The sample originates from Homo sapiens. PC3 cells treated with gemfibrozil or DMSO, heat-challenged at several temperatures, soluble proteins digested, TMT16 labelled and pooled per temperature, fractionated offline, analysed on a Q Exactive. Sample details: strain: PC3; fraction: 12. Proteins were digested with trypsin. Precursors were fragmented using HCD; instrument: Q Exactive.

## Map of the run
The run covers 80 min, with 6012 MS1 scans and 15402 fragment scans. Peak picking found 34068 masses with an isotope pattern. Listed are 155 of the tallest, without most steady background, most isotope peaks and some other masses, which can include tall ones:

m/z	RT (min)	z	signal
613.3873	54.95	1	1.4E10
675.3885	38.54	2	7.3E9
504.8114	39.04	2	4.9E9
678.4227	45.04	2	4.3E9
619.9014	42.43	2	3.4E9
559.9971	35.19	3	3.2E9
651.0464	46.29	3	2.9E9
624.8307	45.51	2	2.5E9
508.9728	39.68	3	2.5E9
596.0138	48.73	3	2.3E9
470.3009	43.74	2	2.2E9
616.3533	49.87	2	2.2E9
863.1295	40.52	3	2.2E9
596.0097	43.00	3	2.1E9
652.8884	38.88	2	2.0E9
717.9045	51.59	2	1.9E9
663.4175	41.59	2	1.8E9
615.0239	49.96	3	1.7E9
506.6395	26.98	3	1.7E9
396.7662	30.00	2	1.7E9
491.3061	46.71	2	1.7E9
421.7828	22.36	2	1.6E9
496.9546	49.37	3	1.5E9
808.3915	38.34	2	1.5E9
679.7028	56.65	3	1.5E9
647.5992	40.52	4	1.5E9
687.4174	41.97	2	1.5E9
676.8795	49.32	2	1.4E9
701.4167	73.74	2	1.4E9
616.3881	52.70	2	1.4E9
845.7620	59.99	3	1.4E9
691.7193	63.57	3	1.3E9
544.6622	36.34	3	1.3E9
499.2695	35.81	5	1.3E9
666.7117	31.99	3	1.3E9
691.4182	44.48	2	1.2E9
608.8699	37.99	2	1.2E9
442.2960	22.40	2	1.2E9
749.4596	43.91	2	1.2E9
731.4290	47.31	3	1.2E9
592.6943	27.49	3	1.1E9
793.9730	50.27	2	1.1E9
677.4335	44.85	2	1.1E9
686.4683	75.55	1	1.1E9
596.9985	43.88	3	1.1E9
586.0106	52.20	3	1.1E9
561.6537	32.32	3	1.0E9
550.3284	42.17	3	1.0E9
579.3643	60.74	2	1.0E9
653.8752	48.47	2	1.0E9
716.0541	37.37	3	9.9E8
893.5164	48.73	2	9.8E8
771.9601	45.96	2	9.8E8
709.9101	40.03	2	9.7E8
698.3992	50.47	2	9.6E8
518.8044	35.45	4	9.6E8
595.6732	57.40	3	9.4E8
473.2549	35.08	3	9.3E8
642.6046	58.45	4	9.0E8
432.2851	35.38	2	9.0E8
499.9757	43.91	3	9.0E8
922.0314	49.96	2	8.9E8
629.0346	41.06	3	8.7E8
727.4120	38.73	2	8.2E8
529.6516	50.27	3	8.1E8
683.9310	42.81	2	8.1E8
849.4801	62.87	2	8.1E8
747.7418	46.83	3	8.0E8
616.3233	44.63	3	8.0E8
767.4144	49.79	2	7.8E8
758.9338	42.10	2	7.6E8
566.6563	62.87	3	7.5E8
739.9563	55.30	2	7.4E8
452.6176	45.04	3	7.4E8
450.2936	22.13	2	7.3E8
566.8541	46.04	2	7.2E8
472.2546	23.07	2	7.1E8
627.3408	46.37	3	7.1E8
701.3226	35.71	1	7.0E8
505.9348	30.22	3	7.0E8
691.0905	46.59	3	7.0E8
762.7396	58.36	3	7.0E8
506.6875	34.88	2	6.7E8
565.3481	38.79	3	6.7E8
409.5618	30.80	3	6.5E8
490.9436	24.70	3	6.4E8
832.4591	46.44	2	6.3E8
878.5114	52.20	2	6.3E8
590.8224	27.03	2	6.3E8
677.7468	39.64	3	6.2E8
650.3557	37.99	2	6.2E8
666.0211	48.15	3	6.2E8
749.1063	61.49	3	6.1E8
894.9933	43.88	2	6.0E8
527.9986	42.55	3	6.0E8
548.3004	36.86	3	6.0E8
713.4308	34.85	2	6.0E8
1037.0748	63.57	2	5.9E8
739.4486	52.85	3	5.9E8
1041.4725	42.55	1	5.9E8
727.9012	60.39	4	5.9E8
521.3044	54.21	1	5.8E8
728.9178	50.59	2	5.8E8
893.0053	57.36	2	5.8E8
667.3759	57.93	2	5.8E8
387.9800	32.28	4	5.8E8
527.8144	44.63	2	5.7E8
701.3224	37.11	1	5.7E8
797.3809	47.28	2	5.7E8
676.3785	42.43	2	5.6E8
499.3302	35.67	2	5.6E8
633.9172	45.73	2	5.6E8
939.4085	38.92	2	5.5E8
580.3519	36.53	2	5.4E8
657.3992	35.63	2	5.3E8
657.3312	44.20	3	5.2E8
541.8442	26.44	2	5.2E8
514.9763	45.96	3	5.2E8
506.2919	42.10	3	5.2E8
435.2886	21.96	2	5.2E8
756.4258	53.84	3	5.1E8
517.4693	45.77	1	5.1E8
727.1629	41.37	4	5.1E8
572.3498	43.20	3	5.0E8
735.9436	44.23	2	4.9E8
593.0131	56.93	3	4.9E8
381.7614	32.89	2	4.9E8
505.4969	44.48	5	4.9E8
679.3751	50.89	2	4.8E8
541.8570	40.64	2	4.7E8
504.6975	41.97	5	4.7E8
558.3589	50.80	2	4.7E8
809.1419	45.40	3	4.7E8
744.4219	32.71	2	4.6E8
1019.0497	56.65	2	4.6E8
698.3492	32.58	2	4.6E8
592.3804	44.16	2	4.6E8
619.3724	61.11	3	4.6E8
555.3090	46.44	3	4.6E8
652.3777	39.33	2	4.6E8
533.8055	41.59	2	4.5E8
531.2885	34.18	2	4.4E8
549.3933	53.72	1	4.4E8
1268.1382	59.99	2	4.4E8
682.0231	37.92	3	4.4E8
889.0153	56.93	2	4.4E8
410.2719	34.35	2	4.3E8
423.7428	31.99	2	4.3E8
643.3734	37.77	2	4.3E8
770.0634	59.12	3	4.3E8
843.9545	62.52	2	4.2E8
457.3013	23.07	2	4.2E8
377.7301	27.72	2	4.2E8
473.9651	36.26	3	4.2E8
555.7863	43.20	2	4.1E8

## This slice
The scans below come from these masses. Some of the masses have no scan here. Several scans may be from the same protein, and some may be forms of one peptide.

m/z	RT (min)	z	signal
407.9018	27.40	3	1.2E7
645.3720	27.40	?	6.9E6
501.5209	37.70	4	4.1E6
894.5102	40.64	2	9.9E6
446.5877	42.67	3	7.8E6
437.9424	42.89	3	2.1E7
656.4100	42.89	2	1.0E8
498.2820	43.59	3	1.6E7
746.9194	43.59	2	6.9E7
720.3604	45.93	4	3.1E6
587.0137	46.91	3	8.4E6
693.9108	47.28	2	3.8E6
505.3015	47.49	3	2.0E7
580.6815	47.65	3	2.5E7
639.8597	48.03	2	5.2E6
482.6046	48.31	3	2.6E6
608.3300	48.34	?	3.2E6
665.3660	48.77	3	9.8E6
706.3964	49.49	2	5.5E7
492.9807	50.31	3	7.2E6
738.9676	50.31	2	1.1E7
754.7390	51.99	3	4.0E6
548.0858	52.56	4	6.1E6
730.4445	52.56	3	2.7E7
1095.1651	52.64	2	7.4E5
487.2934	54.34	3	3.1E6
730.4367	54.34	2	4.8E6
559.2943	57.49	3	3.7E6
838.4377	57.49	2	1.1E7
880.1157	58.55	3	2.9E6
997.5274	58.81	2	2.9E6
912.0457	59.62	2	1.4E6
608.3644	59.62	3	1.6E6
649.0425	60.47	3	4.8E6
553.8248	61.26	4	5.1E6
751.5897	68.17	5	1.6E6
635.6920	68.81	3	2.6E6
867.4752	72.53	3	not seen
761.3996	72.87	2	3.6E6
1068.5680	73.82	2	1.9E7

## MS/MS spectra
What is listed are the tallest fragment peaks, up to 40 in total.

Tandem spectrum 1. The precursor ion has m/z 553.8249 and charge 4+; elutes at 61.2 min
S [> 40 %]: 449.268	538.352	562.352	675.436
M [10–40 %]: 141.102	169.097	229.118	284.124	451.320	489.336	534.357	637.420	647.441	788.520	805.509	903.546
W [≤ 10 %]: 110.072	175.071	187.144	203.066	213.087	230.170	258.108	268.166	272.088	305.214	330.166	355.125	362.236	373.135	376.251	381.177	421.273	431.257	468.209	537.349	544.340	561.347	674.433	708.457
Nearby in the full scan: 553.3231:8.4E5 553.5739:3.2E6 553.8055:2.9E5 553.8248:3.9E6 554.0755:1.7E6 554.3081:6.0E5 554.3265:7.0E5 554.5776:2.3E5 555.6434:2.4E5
Potential peptides: {"[TMTpro]-GSLLIDSSTIDPAVSK[TMTpro] selected as M+1": "near certain, 99%"}
From: 3-hydroxyisobutyrate dehydrogenase, mitochondrial (HIBADH, P31937)
Peak labels:
* 141.102 = internal-PA-CO
* 169.097 = internal-PA
* 175.071 = internal-SS
* 203.066 = internal-DS
* 213.087 = internal-DP
* 229.118 = internal-ID
* 268.166 = internal-PAV
* 284.124 = internal-DPA
* 305.214 = tag ion
* 330.166 = internal-TID
* 362.236 = b1
* 421.273 = a2
* 431.257 = b2-H2O
* 449.268 = b2
* 451.320 = y1
* 534.357 = a3
* 538.352 = y2
* 544.340 = b3-H2O
* 562.352 = b3
* 637.420 = y3
* 647.441 = a4
* 675.436 = b4
* 708.457 = y4
* 788.520 = b5
* 805.509 = y5
* 903.546 = b6

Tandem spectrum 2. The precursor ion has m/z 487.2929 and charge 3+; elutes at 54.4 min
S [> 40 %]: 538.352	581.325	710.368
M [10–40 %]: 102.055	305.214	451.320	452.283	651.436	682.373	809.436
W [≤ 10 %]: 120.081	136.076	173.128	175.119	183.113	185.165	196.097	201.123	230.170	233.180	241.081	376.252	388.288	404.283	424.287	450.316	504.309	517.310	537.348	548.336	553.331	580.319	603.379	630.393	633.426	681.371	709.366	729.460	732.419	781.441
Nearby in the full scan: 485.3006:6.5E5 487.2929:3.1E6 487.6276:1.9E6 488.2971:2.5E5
Potential peptides: {"[TMTpro]-FEEVLSK[TMTpro]": "likely, 75%", "[TMTpro]-FEEVISK[TMTpro]": "long shot, 25%"}
The sequence fits with Ile and with Leu.
From: Protein Niban 2 (NIBAN2, Q96TA1) (or a close relative)
Peak labels, assuming the first:
* 102.055 = immonium E
* 120.081 = immonium F
* 173.128 = internal-LS-CO
* 183.113 = internal-LS-H2O
* 201.123 = internal-LS
* 305.214 = tag ion
* 424.287 = a1
* 451.320 = y1
* 452.283 = b1
* 538.352 = y2
* 553.331 = a2
* 581.325 = b2
* 633.426 = y3-H2O
* 651.436 = y3
* 682.373 = a3
* 710.368 = b3
* 781.441 = a4
* 809.436 = b4

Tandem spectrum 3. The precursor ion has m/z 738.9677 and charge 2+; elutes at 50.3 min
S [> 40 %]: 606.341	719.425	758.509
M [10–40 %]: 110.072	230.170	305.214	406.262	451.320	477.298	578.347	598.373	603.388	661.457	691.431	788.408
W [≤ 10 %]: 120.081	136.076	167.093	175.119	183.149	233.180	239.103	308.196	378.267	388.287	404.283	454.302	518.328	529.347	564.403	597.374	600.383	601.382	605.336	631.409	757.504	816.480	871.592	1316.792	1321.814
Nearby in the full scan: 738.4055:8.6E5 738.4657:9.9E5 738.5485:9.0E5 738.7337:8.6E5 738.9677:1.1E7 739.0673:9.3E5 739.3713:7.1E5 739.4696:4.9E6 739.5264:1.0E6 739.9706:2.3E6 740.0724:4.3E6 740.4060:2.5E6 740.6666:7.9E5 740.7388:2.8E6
Potential peptides: {"[TMTpro]-TAELPPLK[TMTpro]": "near certain, 99%"}
From: Prostaglandin reductase 1 (PTGR1, Q14914)
Peak labels:
* 305.214 = tag ion
* 308.196 = internal-LPP
* 378.267 = a1
* 406.262 = b1
* 451.320 = y1
* 477.298 = b2
* 564.403 = y2
* 578.347 = a3
* 606.341 = b3
* 661.457 = y3
* 691.431 = a4
* 719.425 = b4
* 758.509 = y4
* 816.480 = b5
* 871.592 = y5

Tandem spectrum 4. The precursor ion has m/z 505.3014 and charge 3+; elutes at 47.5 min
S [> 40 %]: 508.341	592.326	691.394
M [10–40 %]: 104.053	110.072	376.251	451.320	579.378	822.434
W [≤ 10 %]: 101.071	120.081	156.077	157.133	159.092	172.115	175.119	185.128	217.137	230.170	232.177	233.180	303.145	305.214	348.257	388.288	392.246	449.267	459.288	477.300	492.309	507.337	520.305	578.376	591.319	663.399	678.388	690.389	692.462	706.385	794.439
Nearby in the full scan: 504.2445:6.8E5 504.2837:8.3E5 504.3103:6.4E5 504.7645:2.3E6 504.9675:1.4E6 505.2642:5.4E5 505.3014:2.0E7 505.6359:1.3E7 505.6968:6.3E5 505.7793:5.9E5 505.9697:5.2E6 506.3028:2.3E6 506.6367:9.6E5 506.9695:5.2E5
Potential peptides: {"[TMTpro]-ATDVMIAGK[TMTpro]": "near certain, 99%"}
From: Adenosylhomocysteinase (AHCY, P23526)
Peak labels:
* 104.053 = immonium M
* 157.133 = internal-IA-CO
* 185.128 = internal-IA
* 305.214 = tag ion
* 348.257 = a1
* 376.251 = b1
* 451.320 = y1
* 459.288 = b2-H2O
* 477.300 = b2
* 508.341 = y2
* 579.378 = y3
* 592.326 = b3
* 663.399 = a4
* 691.394 = b4
* 692.462 = y4
* 794.439 = a5
* 822.434 = b5

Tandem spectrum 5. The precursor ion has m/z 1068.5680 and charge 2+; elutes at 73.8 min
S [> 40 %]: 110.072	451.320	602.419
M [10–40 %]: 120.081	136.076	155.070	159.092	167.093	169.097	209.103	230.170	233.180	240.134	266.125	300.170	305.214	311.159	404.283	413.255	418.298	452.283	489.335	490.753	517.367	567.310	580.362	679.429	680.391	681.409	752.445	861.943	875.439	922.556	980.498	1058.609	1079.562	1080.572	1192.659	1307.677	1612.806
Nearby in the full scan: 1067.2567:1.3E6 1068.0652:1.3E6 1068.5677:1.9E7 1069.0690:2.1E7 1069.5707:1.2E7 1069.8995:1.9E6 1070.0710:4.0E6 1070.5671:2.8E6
Potential peptides: {"[TMTpro]-FDLGQDVIDFTGHALAL": "near certain, 99%"}
From: Rab GDP dissociation inhibitor alpha (GDI1, P31150) (or a close relative)
Peak labels:
* 110.072 = immonium H
* 120.081 = immonium F
* 266.125 = internal-GHA
* 305.214 = tag ion
* 452.283 = b1
* 567.310 = b2
* 680.391 = b3
* 875.439 = b13++
* 980.498 = b6
* 1079.562 = b7
* 1080.572 = b7 M+1
* 1192.659 = b8
* 1307.677 = b9
* 1612.806 = b12

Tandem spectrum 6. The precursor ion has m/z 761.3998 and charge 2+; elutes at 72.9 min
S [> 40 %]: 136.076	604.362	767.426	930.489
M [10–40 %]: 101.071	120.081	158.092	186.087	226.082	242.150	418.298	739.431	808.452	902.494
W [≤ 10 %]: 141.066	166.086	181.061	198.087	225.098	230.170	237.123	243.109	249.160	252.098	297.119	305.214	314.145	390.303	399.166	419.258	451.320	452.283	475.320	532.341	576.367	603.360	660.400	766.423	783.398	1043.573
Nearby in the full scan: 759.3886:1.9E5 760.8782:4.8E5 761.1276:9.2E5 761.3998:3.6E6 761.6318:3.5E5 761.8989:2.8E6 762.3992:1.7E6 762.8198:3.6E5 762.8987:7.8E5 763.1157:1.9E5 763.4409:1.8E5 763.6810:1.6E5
Potential peptides: {"[TMTpro]-LGEYYLQNAF": "near certain, 99%"}
From: Alpha-fetoprotein (AFP, P02771)
Peak labels:
* 101.071 = immonium Q
* 120.081 = immonium F
* 136.076 = immonium Y
* 158.092 = internal-NA-CO
* 166.086 = y1
* 186.087 = internal-NA
* 237.123 = y2
* 242.150 = internal-LQ
* 243.109 = internal-QN
* 305.214 = tag ion
* 314.145 = internal-QNA
* 390.303 = a1
* 418.298 = b1
* 475.320 = b2
* 576.367 = a3
* 604.362 = b3
* 739.431 = a4
* 767.426 = b4
* 902.494 = a5
* 930.489 = b5
* 1043.573 = b6

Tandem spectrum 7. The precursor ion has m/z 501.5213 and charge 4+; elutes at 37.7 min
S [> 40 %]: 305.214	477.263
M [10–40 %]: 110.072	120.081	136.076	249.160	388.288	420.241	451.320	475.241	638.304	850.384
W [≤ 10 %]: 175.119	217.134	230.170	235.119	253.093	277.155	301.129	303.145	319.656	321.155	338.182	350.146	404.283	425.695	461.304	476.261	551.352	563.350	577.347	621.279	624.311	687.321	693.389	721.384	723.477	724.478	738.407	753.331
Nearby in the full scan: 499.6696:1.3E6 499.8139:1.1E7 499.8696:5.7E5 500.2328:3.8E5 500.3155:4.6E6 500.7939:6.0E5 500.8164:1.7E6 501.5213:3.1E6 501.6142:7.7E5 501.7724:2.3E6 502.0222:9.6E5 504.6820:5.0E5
Potential peptides: {"[TMTpro]-DGPFK[TMTpro]PDHYRY": "near certain, 99%"}
From: Adenosylhomocysteinase (AHCY, P23526)
Peak labels:
* 110.072 = immonium H
* 120.081 = immonium F
* 136.076 = immonium Y
* 253.093 = internal-DH
* 301.129 = internal-HY
* 305.214 = tag ion
* 319.656 = y4++
* 321.155 = y2-NH3
* 338.182 = y2
* 350.146 = internal-PDH
* 420.241 = b1
* 425.695 = y6++
* 477.263 = b2
* 577.347 = b5++
* 621.279 = y4-NH3
* 638.304 = y4
* 693.389 = a4
* 721.384 = b4
* 753.331 = y5
* 850.384 = y6

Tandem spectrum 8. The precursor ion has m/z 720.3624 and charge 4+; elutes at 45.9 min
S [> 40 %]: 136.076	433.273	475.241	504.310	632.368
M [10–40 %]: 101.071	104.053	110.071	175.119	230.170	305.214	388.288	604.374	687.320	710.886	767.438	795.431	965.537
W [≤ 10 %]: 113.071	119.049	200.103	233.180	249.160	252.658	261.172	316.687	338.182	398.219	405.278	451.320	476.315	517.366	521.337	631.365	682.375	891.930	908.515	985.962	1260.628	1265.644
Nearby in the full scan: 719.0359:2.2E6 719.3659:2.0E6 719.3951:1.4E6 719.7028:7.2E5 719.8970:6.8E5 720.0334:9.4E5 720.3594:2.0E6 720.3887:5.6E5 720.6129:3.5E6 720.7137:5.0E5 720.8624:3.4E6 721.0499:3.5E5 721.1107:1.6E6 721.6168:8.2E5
Potential peptides: {"[TMTpro]-QAQYLGMSC[Carbamidomethyl]DGPFK[TMTpro]PDHYR": "near certain, 99%"}
From: Adenosylhomocysteinase (AHCY, P23526)
Peak labels:
* 101.071 = immonium Q
* 104.053 = immonium M
* 110.071 = immonium H
* 136.076 = immonium Y
* 175.119 = y1
* 200.103 = internal-AQ
* 305.214 = tag ion
* 338.182 = y2
* 405.278 = a1
* 433.273 = b1
* 475.241 = y3
* 476.315 = a2
* 504.310 = b2
* 604.374 = a3
* 632.368 = b3
* 682.375 = y8++
* 687.320 = y5
* 710.886 = y9++
* 767.438 = a4
* 795.431 = b4
* 891.930 = y12++
* 908.515 = b5
* 965.537 = b6
* 985.962 = y14++

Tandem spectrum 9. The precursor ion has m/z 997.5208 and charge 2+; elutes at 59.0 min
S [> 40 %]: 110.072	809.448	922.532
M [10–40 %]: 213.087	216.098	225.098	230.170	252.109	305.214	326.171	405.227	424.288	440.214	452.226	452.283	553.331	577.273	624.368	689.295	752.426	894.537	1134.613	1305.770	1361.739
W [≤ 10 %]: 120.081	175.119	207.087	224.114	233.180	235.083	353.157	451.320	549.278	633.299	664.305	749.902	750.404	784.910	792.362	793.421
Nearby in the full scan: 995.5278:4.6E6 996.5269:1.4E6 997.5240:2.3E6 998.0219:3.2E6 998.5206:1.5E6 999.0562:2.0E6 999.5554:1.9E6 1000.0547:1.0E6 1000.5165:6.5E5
Potential peptides: {"[TMTpro]-FTAQGLPDLNHSQVY": "near certain, 99%"}
From: Regulator of nonsense transcripts 1 (UPF1, Q92900)
Peak labels:
* 110.072 = immonium H
* 120.081 = immonium F
* 207.087 = internal-HS-H2O
* 213.087 = internal-PD
* 216.098 = internal-SQ
* 224.114 = internal-NH-CO
* 225.098 = internal-HS
* 252.109 = internal-NH
* 305.214 = tag ion
* 326.171 = internal-LPD
* 353.157 = internal-HSQ
* 424.288 = a1
* 440.214 = internal-PDLN
* 452.226 = internal-LNHS
* 452.283 = b1
* 553.331 = b2
* 577.273 = internal-PDLNH
* 624.368 = b3
* 633.299 = y5
* 664.305 = internal-PDLNHS
* 749.902 = b11++
* 750.404 = b11++ M+1
* 752.426 = b4
* 784.910 = b12-NH3++
* 793.421 = b12++
* 809.448 = b5
* 894.537 = a6
* 922.532 = b6
* 1134.613 = b8
* 1361.739 = b10

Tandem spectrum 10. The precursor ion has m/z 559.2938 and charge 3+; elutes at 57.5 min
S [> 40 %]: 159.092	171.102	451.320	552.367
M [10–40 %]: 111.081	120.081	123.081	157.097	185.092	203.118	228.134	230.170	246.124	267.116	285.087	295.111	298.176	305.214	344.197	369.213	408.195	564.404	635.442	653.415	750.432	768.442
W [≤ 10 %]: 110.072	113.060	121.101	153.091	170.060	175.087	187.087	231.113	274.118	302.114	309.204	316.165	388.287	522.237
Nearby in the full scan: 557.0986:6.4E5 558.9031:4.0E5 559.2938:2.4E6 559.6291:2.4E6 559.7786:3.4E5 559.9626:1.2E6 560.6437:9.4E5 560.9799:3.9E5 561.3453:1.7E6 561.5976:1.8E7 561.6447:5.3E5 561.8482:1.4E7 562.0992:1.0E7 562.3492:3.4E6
Potential peptides: {"M[Oxidation]FIGGLSWDTTK[TMTpro]": "near certain, 99%"}
From: Heterogeneous nuclear ribonucleoprotein D0 (HNRNPD, Q14103)
Peak labels:
* 120.081 = immonium F
* 159.092 = immonium W
* 228.134 = internal-IGG
* 231.113 = b2-CH4SO
* 246.124 = internal-SW-CO
* 267.116 = a2
* 274.118 = internal-SW
* 295.111 = b2
* 302.114 = internal-WD
* 305.214 = tag ion
* 344.197 = b3-CH4SO
* 408.195 = b3
* 451.320 = y1
* 522.237 = b5
* 552.367 = y2
* 653.415 = y3
* 750.432 = y4-H2O
* 768.442 = y4

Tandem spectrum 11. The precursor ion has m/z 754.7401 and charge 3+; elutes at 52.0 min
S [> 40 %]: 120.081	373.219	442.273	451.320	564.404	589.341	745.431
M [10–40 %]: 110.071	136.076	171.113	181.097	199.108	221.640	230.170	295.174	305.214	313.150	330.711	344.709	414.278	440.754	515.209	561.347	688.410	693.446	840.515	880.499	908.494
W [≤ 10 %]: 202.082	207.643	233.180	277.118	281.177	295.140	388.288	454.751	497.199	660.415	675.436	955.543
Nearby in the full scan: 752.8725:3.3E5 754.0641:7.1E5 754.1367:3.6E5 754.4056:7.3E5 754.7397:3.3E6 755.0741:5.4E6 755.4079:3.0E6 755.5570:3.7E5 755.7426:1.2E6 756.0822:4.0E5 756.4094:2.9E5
Potential peptides: {"[TMTpro]-HFVGYPTNSDFELK[TMTpro]": "near certain, 99%"}
From: Prostaglandin reductase 1 (PTGR1, Q14914)
Peak labels:
* 110.071 = immonium H
* 120.081 = immonium F
* 136.076 = immonium Y
* 171.113 = internal-PT-CO
* 181.097 = internal-PT-H2O
* 199.108 = internal-PT
* 202.082 = internal-NS
* 221.640 = b1++
* 277.118 = internal-FE
* 295.140 = internal-PTN-H2O
* 295.174 = b2++
* 305.214 = tag ion
* 313.150 = internal-PTN
* 344.709 = b3++
* 373.219 = b4++
* 414.278 = a1
* 442.273 = b1
* 451.320 = y1
* 454.751 = b5++
* 515.209 = internal-PTNSD
* 561.347 = a2
* 564.404 = y2
* 589.341 = b2
* 660.415 = a3
* 675.436 = y3-H2O
* 688.410 = b3
* 693.446 = y3
* 745.431 = b4
* 840.515 = y4
* 880.499 = a5
* 908.494 = b5
* 955.543 = y5

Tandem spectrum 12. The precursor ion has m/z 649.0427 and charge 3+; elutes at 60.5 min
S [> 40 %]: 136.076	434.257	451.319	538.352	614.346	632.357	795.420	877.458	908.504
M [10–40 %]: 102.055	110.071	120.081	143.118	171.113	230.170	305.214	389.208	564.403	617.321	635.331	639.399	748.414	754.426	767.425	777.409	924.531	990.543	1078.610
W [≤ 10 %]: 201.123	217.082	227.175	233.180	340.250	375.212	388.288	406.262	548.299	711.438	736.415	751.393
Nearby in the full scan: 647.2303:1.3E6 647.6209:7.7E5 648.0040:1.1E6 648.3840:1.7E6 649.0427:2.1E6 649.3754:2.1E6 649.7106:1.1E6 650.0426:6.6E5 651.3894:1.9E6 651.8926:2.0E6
Potential peptides: {"[TMTpro]-EPTYLLGIDTSK[TMTpro]": "near certain, 99%"}
From: WD repeat-containing protein 89 (WDR89, Q96FK6)
Peak labels:
* 102.055 = immonium E
* 136.076 = immonium Y
* 143.118 = internal-LG-CO
* 171.113 = internal-LG
* 217.082 = internal-DT
* 227.175 = internal-LL
* 305.214 = tag ion
* 406.262 = a1
* 434.257 = b1
* 451.319 = y1
* 538.352 = y2
* 614.346 = b3-H2O
* 632.357 = b3
* 639.399 = y3
* 736.415 = y4-H2O
* 754.426 = y4
* 767.425 = a4
* 777.409 = b4-H2O
* 795.420 = b4
* 908.504 = b5
* 924.531 = y6
* 1078.610 = b7

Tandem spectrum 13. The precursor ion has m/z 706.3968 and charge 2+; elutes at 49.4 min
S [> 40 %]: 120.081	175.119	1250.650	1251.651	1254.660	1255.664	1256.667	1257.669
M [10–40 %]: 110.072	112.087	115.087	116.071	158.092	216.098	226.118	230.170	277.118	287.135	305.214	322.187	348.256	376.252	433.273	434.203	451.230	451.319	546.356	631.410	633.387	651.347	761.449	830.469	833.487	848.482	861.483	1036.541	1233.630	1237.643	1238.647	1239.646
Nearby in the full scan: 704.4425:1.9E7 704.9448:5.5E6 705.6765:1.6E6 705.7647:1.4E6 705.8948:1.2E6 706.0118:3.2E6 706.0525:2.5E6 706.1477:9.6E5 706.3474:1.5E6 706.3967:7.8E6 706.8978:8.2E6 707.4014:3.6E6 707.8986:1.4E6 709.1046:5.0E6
Potential peptides: {"[TMTpro]-AGLSQSLFER": "near certain, 99%"}
From: Regulator of nonsense transcripts 1 (UPF1, Q92900)
Peak labels:
* 112.087 = immonium R-NH3
* 120.081 = immonium F
* 158.092 = y1-NH3
* 175.119 = y1
* 287.135 = y2-NH3
* 305.214 = tag ion
* 348.256 = a1
* 376.252 = b1
* 433.273 = b2
* 434.203 = y3-NH3
* 451.230 = y3
* 546.356 = b3
* 633.387 = b4
* 651.347 = y5
* 761.449 = b5
* 830.469 = b6-H2O
* 848.482 = b6
* 1036.541 = y9

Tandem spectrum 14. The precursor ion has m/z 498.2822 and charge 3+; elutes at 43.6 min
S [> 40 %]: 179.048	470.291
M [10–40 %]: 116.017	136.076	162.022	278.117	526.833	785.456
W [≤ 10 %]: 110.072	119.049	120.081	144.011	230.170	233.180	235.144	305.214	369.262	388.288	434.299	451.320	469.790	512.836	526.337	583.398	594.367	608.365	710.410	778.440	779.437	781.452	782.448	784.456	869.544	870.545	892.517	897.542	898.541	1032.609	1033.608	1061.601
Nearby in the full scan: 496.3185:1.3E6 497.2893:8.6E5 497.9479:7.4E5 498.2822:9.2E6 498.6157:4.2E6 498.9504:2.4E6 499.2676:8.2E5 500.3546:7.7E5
Potential peptides: {"[TMTpro]-K[TMTpro]SDIYVC[Carbamidomethyl]": "near certain, 98%"}
From: Rab GDP dissociation inhibitor alpha (GDI1, P31150) (or a close relative)
Peak labels:
* 136.076 = immonium Y
* 179.048 = y1
* 278.117 = y2
* 305.214 = tag ion
* 369.262 = b1++
* 470.291 = b3++
* 526.833 = b4++
* 608.365 = b5++

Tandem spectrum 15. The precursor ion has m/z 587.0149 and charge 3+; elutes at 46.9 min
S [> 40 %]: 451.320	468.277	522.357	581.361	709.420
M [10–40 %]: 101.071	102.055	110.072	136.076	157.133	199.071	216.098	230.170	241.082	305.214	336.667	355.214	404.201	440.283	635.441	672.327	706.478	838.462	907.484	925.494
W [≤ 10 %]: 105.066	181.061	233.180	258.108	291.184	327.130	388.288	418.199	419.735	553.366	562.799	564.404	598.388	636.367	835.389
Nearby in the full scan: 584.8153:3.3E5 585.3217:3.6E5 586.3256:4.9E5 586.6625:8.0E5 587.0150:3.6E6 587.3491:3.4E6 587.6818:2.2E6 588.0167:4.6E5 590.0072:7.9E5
Potential peptides: {"[TMTpro]-YIQESQALAK[TMTpro]": "near certain, 99%"}
From: Alpha-fetoprotein (AFP, P02771)
Peak labels:
* 101.071 = immonium Q
* 102.055 = immonium E
* 136.076 = immonium Y
* 216.098 = internal-SQ
* 258.108 = internal-QE
* 305.214 = tag ion
* 440.283 = a1
* 451.320 = y1
* 468.277 = b1
* 522.357 = y2
* 553.366 = a2
* 581.361 = b2
* 635.441 = y3
* 706.478 = y4
* 709.420 = b3
* 838.462 = b4
* 907.484 = b5-H2O
* 925.494 = b5

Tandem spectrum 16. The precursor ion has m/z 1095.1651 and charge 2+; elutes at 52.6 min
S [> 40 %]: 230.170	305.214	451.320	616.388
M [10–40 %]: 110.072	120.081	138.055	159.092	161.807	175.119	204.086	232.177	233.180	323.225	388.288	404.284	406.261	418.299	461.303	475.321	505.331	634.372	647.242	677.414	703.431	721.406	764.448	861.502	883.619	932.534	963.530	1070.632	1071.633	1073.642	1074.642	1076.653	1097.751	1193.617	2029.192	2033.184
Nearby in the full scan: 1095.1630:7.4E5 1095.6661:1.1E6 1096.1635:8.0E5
Potential peptides: {"[TMTpro]-TVESLEETLK[TMTpro]K[TMTpro]": "near certain, 99%"}
From: Prostaglandin reductase 1 (PTGR1, Q14914)
Peak labels:
* 305.214 = tag ion
* 406.261 = b1
* 451.320 = y1
* 505.331 = b2
* 634.372 = b3
* 721.406 = b4
* 883.619 = y2
* 963.530 = b6
* 1097.751 = y4
* 1193.617 = b8

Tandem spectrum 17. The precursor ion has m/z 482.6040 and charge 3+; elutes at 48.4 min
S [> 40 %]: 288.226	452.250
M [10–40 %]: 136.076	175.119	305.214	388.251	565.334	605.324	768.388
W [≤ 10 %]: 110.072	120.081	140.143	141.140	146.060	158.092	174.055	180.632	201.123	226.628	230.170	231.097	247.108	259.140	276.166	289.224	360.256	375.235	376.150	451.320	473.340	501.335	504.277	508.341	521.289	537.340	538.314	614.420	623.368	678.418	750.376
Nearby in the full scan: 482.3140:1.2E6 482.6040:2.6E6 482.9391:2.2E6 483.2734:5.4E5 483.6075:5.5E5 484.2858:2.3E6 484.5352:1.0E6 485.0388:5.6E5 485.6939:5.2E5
Potential peptides: {"[TMTpro]-M[Oxidation]LLYTEVTR": "near certain, 99%"}
From: Rab GDP dissociation inhibitor alpha (GDI1, P31150) (or a close relative)
Peak labels:
* 136.076 = immonium Y
* 158.092 = y1-NH3
* 175.119 = y1
* 201.123 = internal-VT
* 231.097 = internal-TE
* 259.140 = y2-NH3
* 276.166 = y2
* 305.214 = tag ion
* 375.235 = y3
* 452.250 = b1
* 501.335 = b2-CH4SO
* 504.277 = y4
* 537.340 = a2
* 565.334 = b2
* 605.324 = y5
* 614.420 = b3-CH4SO
* 678.418 = b3
* 750.376 = y6-H2O
* 768.388 = y6

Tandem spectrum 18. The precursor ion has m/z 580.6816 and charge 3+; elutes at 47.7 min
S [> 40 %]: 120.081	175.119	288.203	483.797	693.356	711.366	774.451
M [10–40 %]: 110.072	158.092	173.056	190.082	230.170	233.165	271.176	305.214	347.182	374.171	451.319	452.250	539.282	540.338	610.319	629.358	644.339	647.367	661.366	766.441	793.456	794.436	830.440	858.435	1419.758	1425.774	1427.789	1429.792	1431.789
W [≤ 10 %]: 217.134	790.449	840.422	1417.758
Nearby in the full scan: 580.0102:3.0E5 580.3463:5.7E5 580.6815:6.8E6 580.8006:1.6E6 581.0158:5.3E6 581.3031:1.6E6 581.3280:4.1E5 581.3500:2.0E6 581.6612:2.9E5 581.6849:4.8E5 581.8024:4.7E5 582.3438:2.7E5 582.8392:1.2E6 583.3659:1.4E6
Potential peptides: {"[TMTpro]-K[TMTpro]NDIPFELR": "near certain, 99%"}
From: Glutathione S-transferase theta-1 (GSTT1, P30711)
Peak labels:
* 120.081 = immonium F
* 158.092 = y1-NH3
* 175.119 = y1
* 271.176 = y2-NH3
* 288.203 = y2
* 305.214 = tag ion
* 374.171 = internal-PFE
* 483.797 = b3++
* 540.338 = b4++
* 644.339 = y5-NH3
* 661.366 = y5
* 774.451 = y6

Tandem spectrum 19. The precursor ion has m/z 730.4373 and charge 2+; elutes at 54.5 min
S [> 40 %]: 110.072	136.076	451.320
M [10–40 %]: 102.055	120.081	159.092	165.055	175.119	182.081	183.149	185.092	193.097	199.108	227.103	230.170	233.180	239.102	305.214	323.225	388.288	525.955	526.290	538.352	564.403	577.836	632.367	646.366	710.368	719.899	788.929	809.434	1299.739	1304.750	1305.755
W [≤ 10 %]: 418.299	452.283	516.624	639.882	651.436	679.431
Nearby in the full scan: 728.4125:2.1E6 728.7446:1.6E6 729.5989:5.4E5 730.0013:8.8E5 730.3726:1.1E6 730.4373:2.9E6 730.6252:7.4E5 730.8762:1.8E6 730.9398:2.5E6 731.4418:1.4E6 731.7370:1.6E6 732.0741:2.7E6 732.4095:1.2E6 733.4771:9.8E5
Potential peptides: {"[TMTpro]-FEEVLSK[TMTpro]": "likely, 75%", "[TMTpro]-FEEVISK[TMTpro]": "long shot, 25%"}
The sequence fits with Ile and with Leu.
From: Protein Niban 2 (NIBAN2, Q96TA1) (or a close relative)
Peak labels, assuming the first:
* 102.055 = immonium E
* 120.081 = immonium F
* 305.214 = tag ion
* 451.320 = y1
* 452.283 = b1
* 538.352 = y2
* 651.436 = y3
* 710.368 = b3
* 809.434 = b4

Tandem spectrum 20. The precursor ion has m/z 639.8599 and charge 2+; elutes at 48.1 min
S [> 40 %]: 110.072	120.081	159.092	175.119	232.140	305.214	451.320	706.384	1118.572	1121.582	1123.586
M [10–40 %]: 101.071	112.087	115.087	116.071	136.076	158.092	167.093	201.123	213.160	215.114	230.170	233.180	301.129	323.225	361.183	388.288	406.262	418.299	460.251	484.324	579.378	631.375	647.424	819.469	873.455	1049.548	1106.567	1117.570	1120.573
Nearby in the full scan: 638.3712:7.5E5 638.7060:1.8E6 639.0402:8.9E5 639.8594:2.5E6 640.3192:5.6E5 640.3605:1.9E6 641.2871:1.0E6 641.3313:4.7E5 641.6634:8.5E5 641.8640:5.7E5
Potential peptides: {"[TMTpro]-TWNLVEGR": "near certain, 99%"}
From: p21-activated protein kinase-interacting protein 1 (PAK1IP1, Q9NWT1)
Peak labels:
* 112.087 = immonium R-NH3
* 158.092 = y1-NH3
* 159.092 = immonium W
* 175.119 = y1
* 215.114 = y2-NH3
* 232.140 = y2
* 305.214 = tag ion
* 361.183 = y3
* 406.262 = b1
* 460.251 = y4
* 706.384 = b3
* 819.469 = b4
* 873.455 = y7

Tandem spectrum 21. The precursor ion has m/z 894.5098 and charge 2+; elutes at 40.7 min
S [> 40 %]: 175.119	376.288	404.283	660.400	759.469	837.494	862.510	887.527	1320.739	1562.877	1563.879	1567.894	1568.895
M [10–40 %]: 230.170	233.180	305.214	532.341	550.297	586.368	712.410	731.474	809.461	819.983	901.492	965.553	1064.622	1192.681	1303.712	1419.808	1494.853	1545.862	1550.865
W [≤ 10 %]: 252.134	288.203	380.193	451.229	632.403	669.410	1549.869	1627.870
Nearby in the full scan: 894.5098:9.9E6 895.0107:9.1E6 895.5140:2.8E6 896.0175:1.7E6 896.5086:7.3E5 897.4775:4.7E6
Potential peptides: {"[TMTpro]-VQQVQPAM[Oxidation]QAVIR": "near certain, 99%"}
From: Protein Niban 2 (NIBAN2, Q96TA1)
Peak labels:
* 175.119 = y1
* 288.203 = y2
* 305.214 = tag ion
* 376.288 = a1
* 404.283 = b1
* 532.341 = b2
* 586.368 = y5
* 632.403 = a3
* 660.400 = b3
* 731.474 = a4
* 759.469 = b4
* 837.494 = y8-CH4SO
* 862.510 = p-CH4SO++
* 887.527 = b5
* 901.492 = y8
* 965.553 = y9-CH4SO
* 1064.622 = y10-CH4SO
* 1192.681 = y11-CH4SO
* 1320.739 = y12-CH4SO

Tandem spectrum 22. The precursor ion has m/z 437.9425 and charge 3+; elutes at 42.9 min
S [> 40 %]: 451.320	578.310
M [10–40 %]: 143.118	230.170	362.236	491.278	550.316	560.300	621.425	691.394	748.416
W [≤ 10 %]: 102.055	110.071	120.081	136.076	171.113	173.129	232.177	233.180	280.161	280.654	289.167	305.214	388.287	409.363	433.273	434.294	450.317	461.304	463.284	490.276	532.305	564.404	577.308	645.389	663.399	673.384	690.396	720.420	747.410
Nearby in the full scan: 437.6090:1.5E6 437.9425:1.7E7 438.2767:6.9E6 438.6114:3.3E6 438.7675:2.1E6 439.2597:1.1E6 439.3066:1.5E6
Potential peptides: {"[TMTpro]-GESLGIK[TMTpro]": "near certain, 98%"}
From: Cysteine and glycine-rich protein 1 (CSRP1, P21291)
Peak labels:
* 102.055 = immonium E
* 143.118 = internal-LG-CO
* 171.113 = internal-LG
* 305.214 = tag ion
* 362.236 = b1
* 434.294 = y1-NH3
* 451.320 = y1
* 463.284 = a2
* 491.278 = b2
* 550.316 = a3
* 560.300 = b3-H2O
* 564.404 = y2
* 578.310 = b3
* 621.425 = y3
* 663.399 = a4
* 673.384 = b4-H2O
* 691.394 = b4
* 720.420 = a5
* 748.416 = b5

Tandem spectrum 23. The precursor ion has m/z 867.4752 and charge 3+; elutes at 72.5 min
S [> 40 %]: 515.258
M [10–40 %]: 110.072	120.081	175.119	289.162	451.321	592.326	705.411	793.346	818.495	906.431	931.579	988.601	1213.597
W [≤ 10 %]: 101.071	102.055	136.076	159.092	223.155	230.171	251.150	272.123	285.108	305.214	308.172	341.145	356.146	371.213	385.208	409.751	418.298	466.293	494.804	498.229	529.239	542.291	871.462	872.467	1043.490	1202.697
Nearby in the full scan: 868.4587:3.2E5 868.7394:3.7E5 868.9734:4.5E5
Potential peptides: {"[TMTpro]-GTELLLGVDALGLHIYDPENR selected as M+1": "near certain, 99%"}
From: Merlin (NF2, P35240)
Peak labels:
* 102.055 = immonium E
* 110.072 = immonium H
* 136.076 = immonium Y
* 175.119 = y1
* 223.155 = internal-LH-CO
* 251.150 = internal-LH
* 272.123 = internal-GVD
* 289.162 = y2
* 305.214 = tag ion
* 308.172 = internal-GLH
* 341.145 = internal-PEN
* 385.208 = internal-LGVD
* 498.229 = y4-NH3
* 515.258 = y4
* 529.239 = internal-HIYD
* 592.326 = b3
* 705.411 = b4
* 793.346 = y6
* 818.495 = b5
* 906.431 = y7
* 931.579 = b6
* 988.601 = b7
* 1043.490 = y8
* 1202.697 = b9
* 1213.597 = y10

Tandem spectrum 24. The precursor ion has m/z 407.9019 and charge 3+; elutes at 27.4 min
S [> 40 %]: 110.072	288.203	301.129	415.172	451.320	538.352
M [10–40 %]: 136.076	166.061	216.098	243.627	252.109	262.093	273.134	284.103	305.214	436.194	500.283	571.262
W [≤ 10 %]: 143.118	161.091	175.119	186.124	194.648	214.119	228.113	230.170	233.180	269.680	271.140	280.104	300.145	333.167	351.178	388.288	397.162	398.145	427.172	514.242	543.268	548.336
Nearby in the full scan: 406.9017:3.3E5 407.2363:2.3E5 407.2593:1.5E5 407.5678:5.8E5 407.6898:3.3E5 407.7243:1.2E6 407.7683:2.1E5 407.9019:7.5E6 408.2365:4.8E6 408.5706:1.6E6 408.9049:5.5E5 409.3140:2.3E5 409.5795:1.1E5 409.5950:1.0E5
Potential peptides: {"YHNVGLSK[TMTpro]": "near certain, 99%"}
From: Heterogeneous nuclear ribonucleoprotein D0 (HNRNPD, Q14103)
Peak labels:
* 110.072 = immonium H
* 136.076 = immonium Y
* 186.124 = internal-NV-CO
* 214.119 = internal-NV
* 252.109 = internal-HN
* 269.680 = y2++
* 271.140 = internal-NVG
* 273.134 = a2
* 301.129 = b2
* 305.214 = tag ion
* 351.178 = internal-HNV
* 397.162 = b3-H2O
* 398.145 = b3-NH3
* 415.172 = b3
* 451.320 = y1
* 514.242 = b4
* 538.352 = y2
* 543.268 = a5
* 571.262 = b5

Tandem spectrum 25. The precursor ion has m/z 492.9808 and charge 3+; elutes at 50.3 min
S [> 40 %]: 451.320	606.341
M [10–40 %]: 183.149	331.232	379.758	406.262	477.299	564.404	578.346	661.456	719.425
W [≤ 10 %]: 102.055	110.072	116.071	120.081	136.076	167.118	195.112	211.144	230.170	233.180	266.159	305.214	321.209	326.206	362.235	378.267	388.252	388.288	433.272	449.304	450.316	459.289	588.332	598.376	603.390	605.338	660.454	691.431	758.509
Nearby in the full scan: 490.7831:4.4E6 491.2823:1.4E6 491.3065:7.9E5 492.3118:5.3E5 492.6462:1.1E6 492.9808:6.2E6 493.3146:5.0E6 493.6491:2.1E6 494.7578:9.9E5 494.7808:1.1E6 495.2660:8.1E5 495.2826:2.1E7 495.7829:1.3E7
Same neutral mass as scan 3, at another charge and at about the same time. Recurring here: that scan's b1, b2, b3, b4, y1, y2, y3 and y4.
Potential peptides: {"[TMTpro]-TAELPPLK[TMTpro]": "near certain, 99%"}
From: Prostaglandin reductase 1 (PTGR1, Q14914)
Peak labels:
* 102.055 = immonium E
* 167.118 = internal-PP-CO
* 183.149 = internal-LP-CO
* 195.112 = internal-PP
* 211.144 = internal-LP
* 305.214 = tag ion
* 331.232 = y3++
* 378.267 = a1
* 379.758 = y4++
* 406.262 = b1
* 449.304 = a2
* 451.320 = y1
* 459.289 = b2-H2O
* 477.299 = b2
* 564.404 = y2
* 578.346 = a3
* 588.332 = b3-H2O
* 606.341 = b3
* 661.456 = y3
* 691.431 = a4
* 719.425 = b4
* 758.509 = y4

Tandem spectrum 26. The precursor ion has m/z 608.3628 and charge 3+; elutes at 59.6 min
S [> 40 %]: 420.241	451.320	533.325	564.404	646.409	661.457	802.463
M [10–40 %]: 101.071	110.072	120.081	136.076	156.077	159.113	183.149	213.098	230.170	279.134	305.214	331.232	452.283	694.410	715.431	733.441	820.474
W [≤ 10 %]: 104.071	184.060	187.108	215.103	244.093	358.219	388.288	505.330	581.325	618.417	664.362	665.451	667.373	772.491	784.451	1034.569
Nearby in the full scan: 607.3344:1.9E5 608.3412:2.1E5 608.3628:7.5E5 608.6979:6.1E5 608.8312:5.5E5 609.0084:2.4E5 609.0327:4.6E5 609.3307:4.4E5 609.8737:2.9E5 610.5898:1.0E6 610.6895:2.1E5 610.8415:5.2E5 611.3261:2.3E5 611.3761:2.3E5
Potential peptides: {"[TMTpro]-DLLSSVDQPLK[TMTpro]": "near certain, 99%"}
From: F-actin-capping protein subunit beta (CAPZB, P47756)
Peak labels:
* 101.071 = immonium Q
* 159.113 = internal-SV-CO
* 187.108 = internal-SV
* 215.103 = internal-VD
* 244.093 = internal-DQ
* 305.214 = tag ion
* 331.232 = y3++
* 420.241 = b1
* 451.320 = y1
* 505.330 = a2
* 533.325 = b2
* 564.404 = y2
* 618.417 = a3
* 646.409 = b3
* 661.457 = y3
* 715.431 = b4-H2O
* 733.441 = b4
* 772.491 = y4-NH3
* 802.463 = b5-H2O
* 820.474 = b5
* 1034.569 = b7

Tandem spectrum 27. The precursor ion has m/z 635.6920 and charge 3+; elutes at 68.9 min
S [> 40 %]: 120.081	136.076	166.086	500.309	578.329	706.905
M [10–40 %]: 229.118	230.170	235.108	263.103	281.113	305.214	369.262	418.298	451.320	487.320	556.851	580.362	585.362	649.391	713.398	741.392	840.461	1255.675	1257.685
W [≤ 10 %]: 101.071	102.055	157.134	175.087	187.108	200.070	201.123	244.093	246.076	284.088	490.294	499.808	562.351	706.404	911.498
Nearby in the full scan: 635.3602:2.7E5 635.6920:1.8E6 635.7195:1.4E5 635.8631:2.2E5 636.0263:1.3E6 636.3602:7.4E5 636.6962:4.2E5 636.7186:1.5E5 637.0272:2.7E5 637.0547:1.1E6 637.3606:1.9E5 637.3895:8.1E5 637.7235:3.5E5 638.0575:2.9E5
Potential peptides: {"[TMTpro]-K[TMTpro]FDLGQDVIDF": "near certain, 99%"}
From: Rab GDP dissociation inhibitor alpha (GDI1, P31150) (or a close relative)
Peak labels:
* 101.071 = immonium Q
* 120.081 = immonium F
* 166.086 = y1
* 201.123 = internal-DL-CO
* 229.118 = internal-DL
* 244.093 = internal-QD
* 263.103 = y2-H2O
* 281.113 = y2
* 305.214 = tag ion
* 369.262 = b1++
* 500.309 = b3++
* 556.851 = b4++
* 585.362 = b5++
* 649.391 = b6++
* 706.905 = b7++

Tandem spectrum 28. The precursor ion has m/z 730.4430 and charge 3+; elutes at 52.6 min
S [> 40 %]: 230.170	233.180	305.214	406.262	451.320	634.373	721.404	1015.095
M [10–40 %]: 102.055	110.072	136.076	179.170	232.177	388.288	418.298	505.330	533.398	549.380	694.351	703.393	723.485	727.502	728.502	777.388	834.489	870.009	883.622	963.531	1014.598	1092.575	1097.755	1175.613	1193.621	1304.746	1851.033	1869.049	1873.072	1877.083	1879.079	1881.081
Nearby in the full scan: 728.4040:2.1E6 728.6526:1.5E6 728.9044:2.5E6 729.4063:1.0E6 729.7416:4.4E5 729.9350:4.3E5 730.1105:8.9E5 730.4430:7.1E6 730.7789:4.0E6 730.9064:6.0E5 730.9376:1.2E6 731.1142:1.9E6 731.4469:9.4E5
The same neutral mass as scan 16, at another charge and at about the same time. The peaks in common include scan 16's b2, b3, b4, b6, b8, y1, y2 and y4.
Potential peptides: {"[TMTpro]-TVESLEETLK[TMTpro]K[TMTpro]": "near certain, 99%"}
From: Prostaglandin reductase 1 (PTGR1, Q14914)
Peak labels:
* 102.055 = immonium E
* 305.214 = tag ion
* 406.262 = b1
* 451.320 = y1
* 505.330 = b2
* 549.380 = y4++
* 634.373 = b3
* 703.393 = b4-H2O
* 721.404 = b4
* 834.489 = b5
* 870.009 = b10++
* 883.622 = y2
* 963.531 = b6
* 1092.575 = b7
* 1097.755 = y4
* 1175.613 = b8-H2O
* 1193.621 = b8

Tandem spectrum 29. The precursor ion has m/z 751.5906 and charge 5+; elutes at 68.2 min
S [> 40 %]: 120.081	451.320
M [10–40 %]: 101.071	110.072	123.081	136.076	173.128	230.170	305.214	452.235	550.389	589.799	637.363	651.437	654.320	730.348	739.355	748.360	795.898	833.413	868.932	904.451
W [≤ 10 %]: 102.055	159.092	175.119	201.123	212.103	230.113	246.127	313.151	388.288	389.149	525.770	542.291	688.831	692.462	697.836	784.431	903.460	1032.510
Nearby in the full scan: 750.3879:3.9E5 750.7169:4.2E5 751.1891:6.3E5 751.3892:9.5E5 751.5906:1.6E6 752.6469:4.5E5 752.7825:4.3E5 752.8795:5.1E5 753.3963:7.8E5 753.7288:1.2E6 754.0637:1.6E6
Potential peptides: {"[TMTpro]-GQFHEFQESTIGAAFLTQTVC[Carbamidomethyl]LDDTTVK[TMTpro] selected as M+2": "very likely, 90%"}
From: Ras-related protein Rab-5A (RAB5A, P20339)
Peak labels:
* 101.071 = immonium Q
* 102.055 = immonium E
* 110.072 = immonium H
* 120.081 = immonium F
* 173.128 = internal-TV-CO
* 201.123 = internal-TV
* 212.103 = internal-TQ-H2O
* 230.113 = internal-TQ
* 305.214 = tag ion
* 389.149 = internal-C[Carbamidomethyl]LD
* 451.320 = y1
* 452.235 = b5++
* 525.770 = b6++
* 550.389 = y2
* 589.799 = b7++
* 637.363 = b3
* 651.437 = y3
* 654.320 = b8++
* 688.831 = b9-H2O++
* 697.836 = b9++
* 739.355 = b10-H2O++
* 748.360 = b10++
* 795.898 = b11-H2O++
* 833.413 = b12++
* 868.932 = b13++
* 903.460 = b5
* 904.451 = b14++

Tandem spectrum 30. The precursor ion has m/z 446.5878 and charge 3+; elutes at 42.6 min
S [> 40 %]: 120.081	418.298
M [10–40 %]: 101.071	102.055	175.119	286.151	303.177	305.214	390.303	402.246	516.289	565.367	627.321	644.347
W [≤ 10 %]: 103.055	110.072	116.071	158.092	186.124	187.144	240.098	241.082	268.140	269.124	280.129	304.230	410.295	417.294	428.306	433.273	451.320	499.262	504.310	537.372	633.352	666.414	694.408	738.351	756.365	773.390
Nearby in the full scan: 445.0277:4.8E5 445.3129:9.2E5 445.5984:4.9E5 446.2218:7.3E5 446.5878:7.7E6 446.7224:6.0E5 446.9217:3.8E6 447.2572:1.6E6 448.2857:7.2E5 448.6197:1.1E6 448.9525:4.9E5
Potential peptides: {"[TMTpro]-LFEQNVQR": "near certain, 99%"}
From: NEDD8-conjugating enzyme Ubc12 (UBE2M, P61081)
Peak labels:
* 101.071 = immonium Q
* 102.055 = immonium E
* 120.081 = immonium F
* 158.092 = y1-NH3
* 175.119 = y1
* 286.151 = y2-NH3
* 303.177 = y2
* 305.214 = tag ion
* 390.303 = a1
* 402.246 = y3
* 418.298 = b1
* 499.262 = y4-NH3
* 516.289 = y4
* 537.372 = a2
* 565.367 = b2
* 627.321 = y5-NH3
* 644.347 = y5
* 666.414 = a3
* 694.408 = b3
* 756.365 = y6-NH3
* 773.390 = y6

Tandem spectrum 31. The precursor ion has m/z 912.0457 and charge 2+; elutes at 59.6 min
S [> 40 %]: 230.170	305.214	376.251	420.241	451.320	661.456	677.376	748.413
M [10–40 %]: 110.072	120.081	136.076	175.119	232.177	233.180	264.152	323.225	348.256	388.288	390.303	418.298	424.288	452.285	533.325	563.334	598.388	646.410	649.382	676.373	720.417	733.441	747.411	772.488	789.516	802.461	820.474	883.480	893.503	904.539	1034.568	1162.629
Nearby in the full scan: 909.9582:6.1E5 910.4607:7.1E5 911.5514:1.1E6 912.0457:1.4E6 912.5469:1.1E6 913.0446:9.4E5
The same neutral mass as scan 26, at another charge and at about the same time. Recurring here: that scan's b1, b2, b3, b4, b5, b7, y1 and y3.
Potential peptides: {"[TMTpro]-DLLSSVDQPLK[TMTpro]": "near certain, 99%"}
From: F-actin-capping protein subunit beta (CAPZB, P47756)
Peak labels:
* 305.214 = tag ion
* 420.241 = b1
* 451.320 = y1
* 533.325 = b2
* 646.410 = b3
* 661.456 = y3
* 733.441 = b4
* 772.488 = y4-NH3
* 789.516 = y4
* 802.461 = b5-H2O
* 820.474 = b5
* 904.539 = y5
* 1034.568 = b7
* 1162.629 = b8

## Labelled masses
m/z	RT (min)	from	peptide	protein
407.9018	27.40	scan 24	YHNVGLSK[TMTpro]	HNRNPD
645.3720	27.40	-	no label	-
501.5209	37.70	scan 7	[TMTpro]-DGPFK[TMTpro]PDHYRY	AHCY
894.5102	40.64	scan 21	[TMTpro]-VQQVQPAM[Oxidation]QAVIR	NIBAN2
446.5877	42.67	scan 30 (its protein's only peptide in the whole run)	[TMTpro]-LFEQNVQR	UBE2M (rests on one peptide)
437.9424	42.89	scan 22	[TMTpro]-GESLGIK[TMTpro]	CSRP1
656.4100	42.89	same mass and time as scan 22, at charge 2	[TMTpro]-GESLGIK[TMTpro]	CSRP1
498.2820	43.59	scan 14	[TMTpro]-K[TMTpro]SDIYVC[Carbamidomethyl]	GDI1 (or a close relative)
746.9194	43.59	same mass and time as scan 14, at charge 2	[TMTpro]-K[TMTpro]SDIYVC[Carbamidomethyl]	GDI1 (or a close relative)
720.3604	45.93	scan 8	[TMTpro]-QAQYLGMSC[Carbamidomethyl]DGPFK[TMTpro]PDHYR	AHCY
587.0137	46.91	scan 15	[TMTpro]-YIQESQALAK[TMTpro]	AFP
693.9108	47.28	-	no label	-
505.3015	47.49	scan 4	[TMTpro]-ATDVMIAGK[TMTpro]	AHCY
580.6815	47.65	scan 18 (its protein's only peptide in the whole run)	[TMTpro]-K[TMTpro]NDIPFELR	GSTT1 (rests on one peptide)
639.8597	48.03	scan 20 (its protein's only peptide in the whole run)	[TMTpro]-TWNLVEGR	PAK1IP1 (rests on one peptide)
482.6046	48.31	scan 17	[TMTpro]-M[Oxidation]LLYTEVTR	GDI1 (or a close relative)
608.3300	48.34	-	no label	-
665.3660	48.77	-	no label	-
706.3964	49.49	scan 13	[TMTpro]-AGLSQSLFER	UPF1
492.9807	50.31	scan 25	[TMTpro]-TAELPPLK[TMTpro]	PTGR1
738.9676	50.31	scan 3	[TMTpro]-TAELPPLK[TMTpro]	PTGR1
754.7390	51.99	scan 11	[TMTpro]-HFVGYPTNSDFELK[TMTpro]	PTGR1
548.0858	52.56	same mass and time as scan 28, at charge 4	[TMTpro]-TVESLEETLK[TMTpro]K[TMTpro]	PTGR1
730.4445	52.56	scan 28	[TMTpro]-TVESLEETLK[TMTpro]K[TMTpro]	PTGR1
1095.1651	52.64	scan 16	[TMTpro]-TVESLEETLK[TMTpro]K[TMTpro]	PTGR1
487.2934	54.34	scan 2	[TMTpro]-FEEVLSK[TMTpro] (I or L uncertain)	NIBAN2 (or a close relative)
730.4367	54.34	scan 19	[TMTpro]-FEEVLSK[TMTpro] (I or L uncertain)	NIBAN2 (or a close relative)
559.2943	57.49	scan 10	M[Oxidation]FIGGLSWDTTK[TMTpro]	HNRNPD
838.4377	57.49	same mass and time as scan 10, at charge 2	M[Oxidation]FIGGLSWDTTK[TMTpro]	HNRNPD
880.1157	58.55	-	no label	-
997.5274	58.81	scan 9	[TMTpro]-FTAQGLPDLNHSQVY	UPF1
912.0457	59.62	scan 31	[TMTpro]-DLLSSVDQPLK[TMTpro]	CAPZB
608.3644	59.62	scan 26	[TMTpro]-DLLSSVDQPLK[TMTpro]	CAPZB
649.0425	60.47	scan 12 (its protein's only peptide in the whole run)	[TMTpro]-EPTYLLGIDTSK[TMTpro]	WDR89 (rests on one peptide)
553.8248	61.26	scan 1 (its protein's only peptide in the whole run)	[TMTpro]-GSLLIDSSTIDPAVSK[TMTpro] selected as M+1	HIBADH (rests on one peptide)
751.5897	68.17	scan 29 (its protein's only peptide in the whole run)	[TMTpro]-GQFHEFQESTIGAAFLTQTVC[Carbamidomethyl]LDDTTVK[TMTpro] selected as M+2	RAB5A (rests on one peptide)
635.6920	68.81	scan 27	[TMTpro]-K[TMTpro]FDLGQDVIDF	GDI1 (or a close relative)
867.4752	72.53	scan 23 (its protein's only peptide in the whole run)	[TMTpro]-GTELLLGVDALGLHIYDPENR selected as M+1	NF2 (rests on one peptide)
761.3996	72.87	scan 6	[TMTpro]-LGEYYLQNAF	AFP
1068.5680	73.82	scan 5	[TMTpro]-FDLGQDVIDFTGHALAL	GDI1 (or a close relative)

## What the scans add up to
- Scans 2, 19 and 21: 2 peptides of Protein Niban 2 (NIBAN2, Q96TA1). These scans cover residues 287-306 of its 746 residues. 1 of the peptides could also come from a close relative.
- Scans 3, 11, 16, 25 and 28: 3 peptides of Prostaglandin reductase 1 (PTGR1, Q14914). These scans cover residues 12-33 and 195-205 of its 329 residues.
- Scans 4, 7 and 8: 3 peptides of Adenosylhomocysteinase (AHCY, P23526). These scans cover residues 206-214 and 413-432 of its 432 residues.
- Scans 5, 14, 17 and 27: 4 peptides of Rab GDP dissociation inhibitor alpha (GDI1, P31150). These scans cover residues 90-98, 174-191 and 329-335 of its 447 residues. Each could also come from a close relative.
- Scans 6 and 15: 2 peptides of Alpha-fetoprotein (AFP, P02771). These scans cover residues 404-413 and 422-431 of its 609 residues.
- Scans 9 and 13: 2 peptides of Regulator of nonsense transcripts 1 (UPF1, Q92900). These scans cover residues 474-488 and 689-698 of its 1129 residues.
- Scans 10 and 24: 2 peptides of Heterogeneous nuclear ribonucleoprotein D0 (HNRNPD, Q14103). These scans cover residues 99-110 and 244-251 of its 355 residues.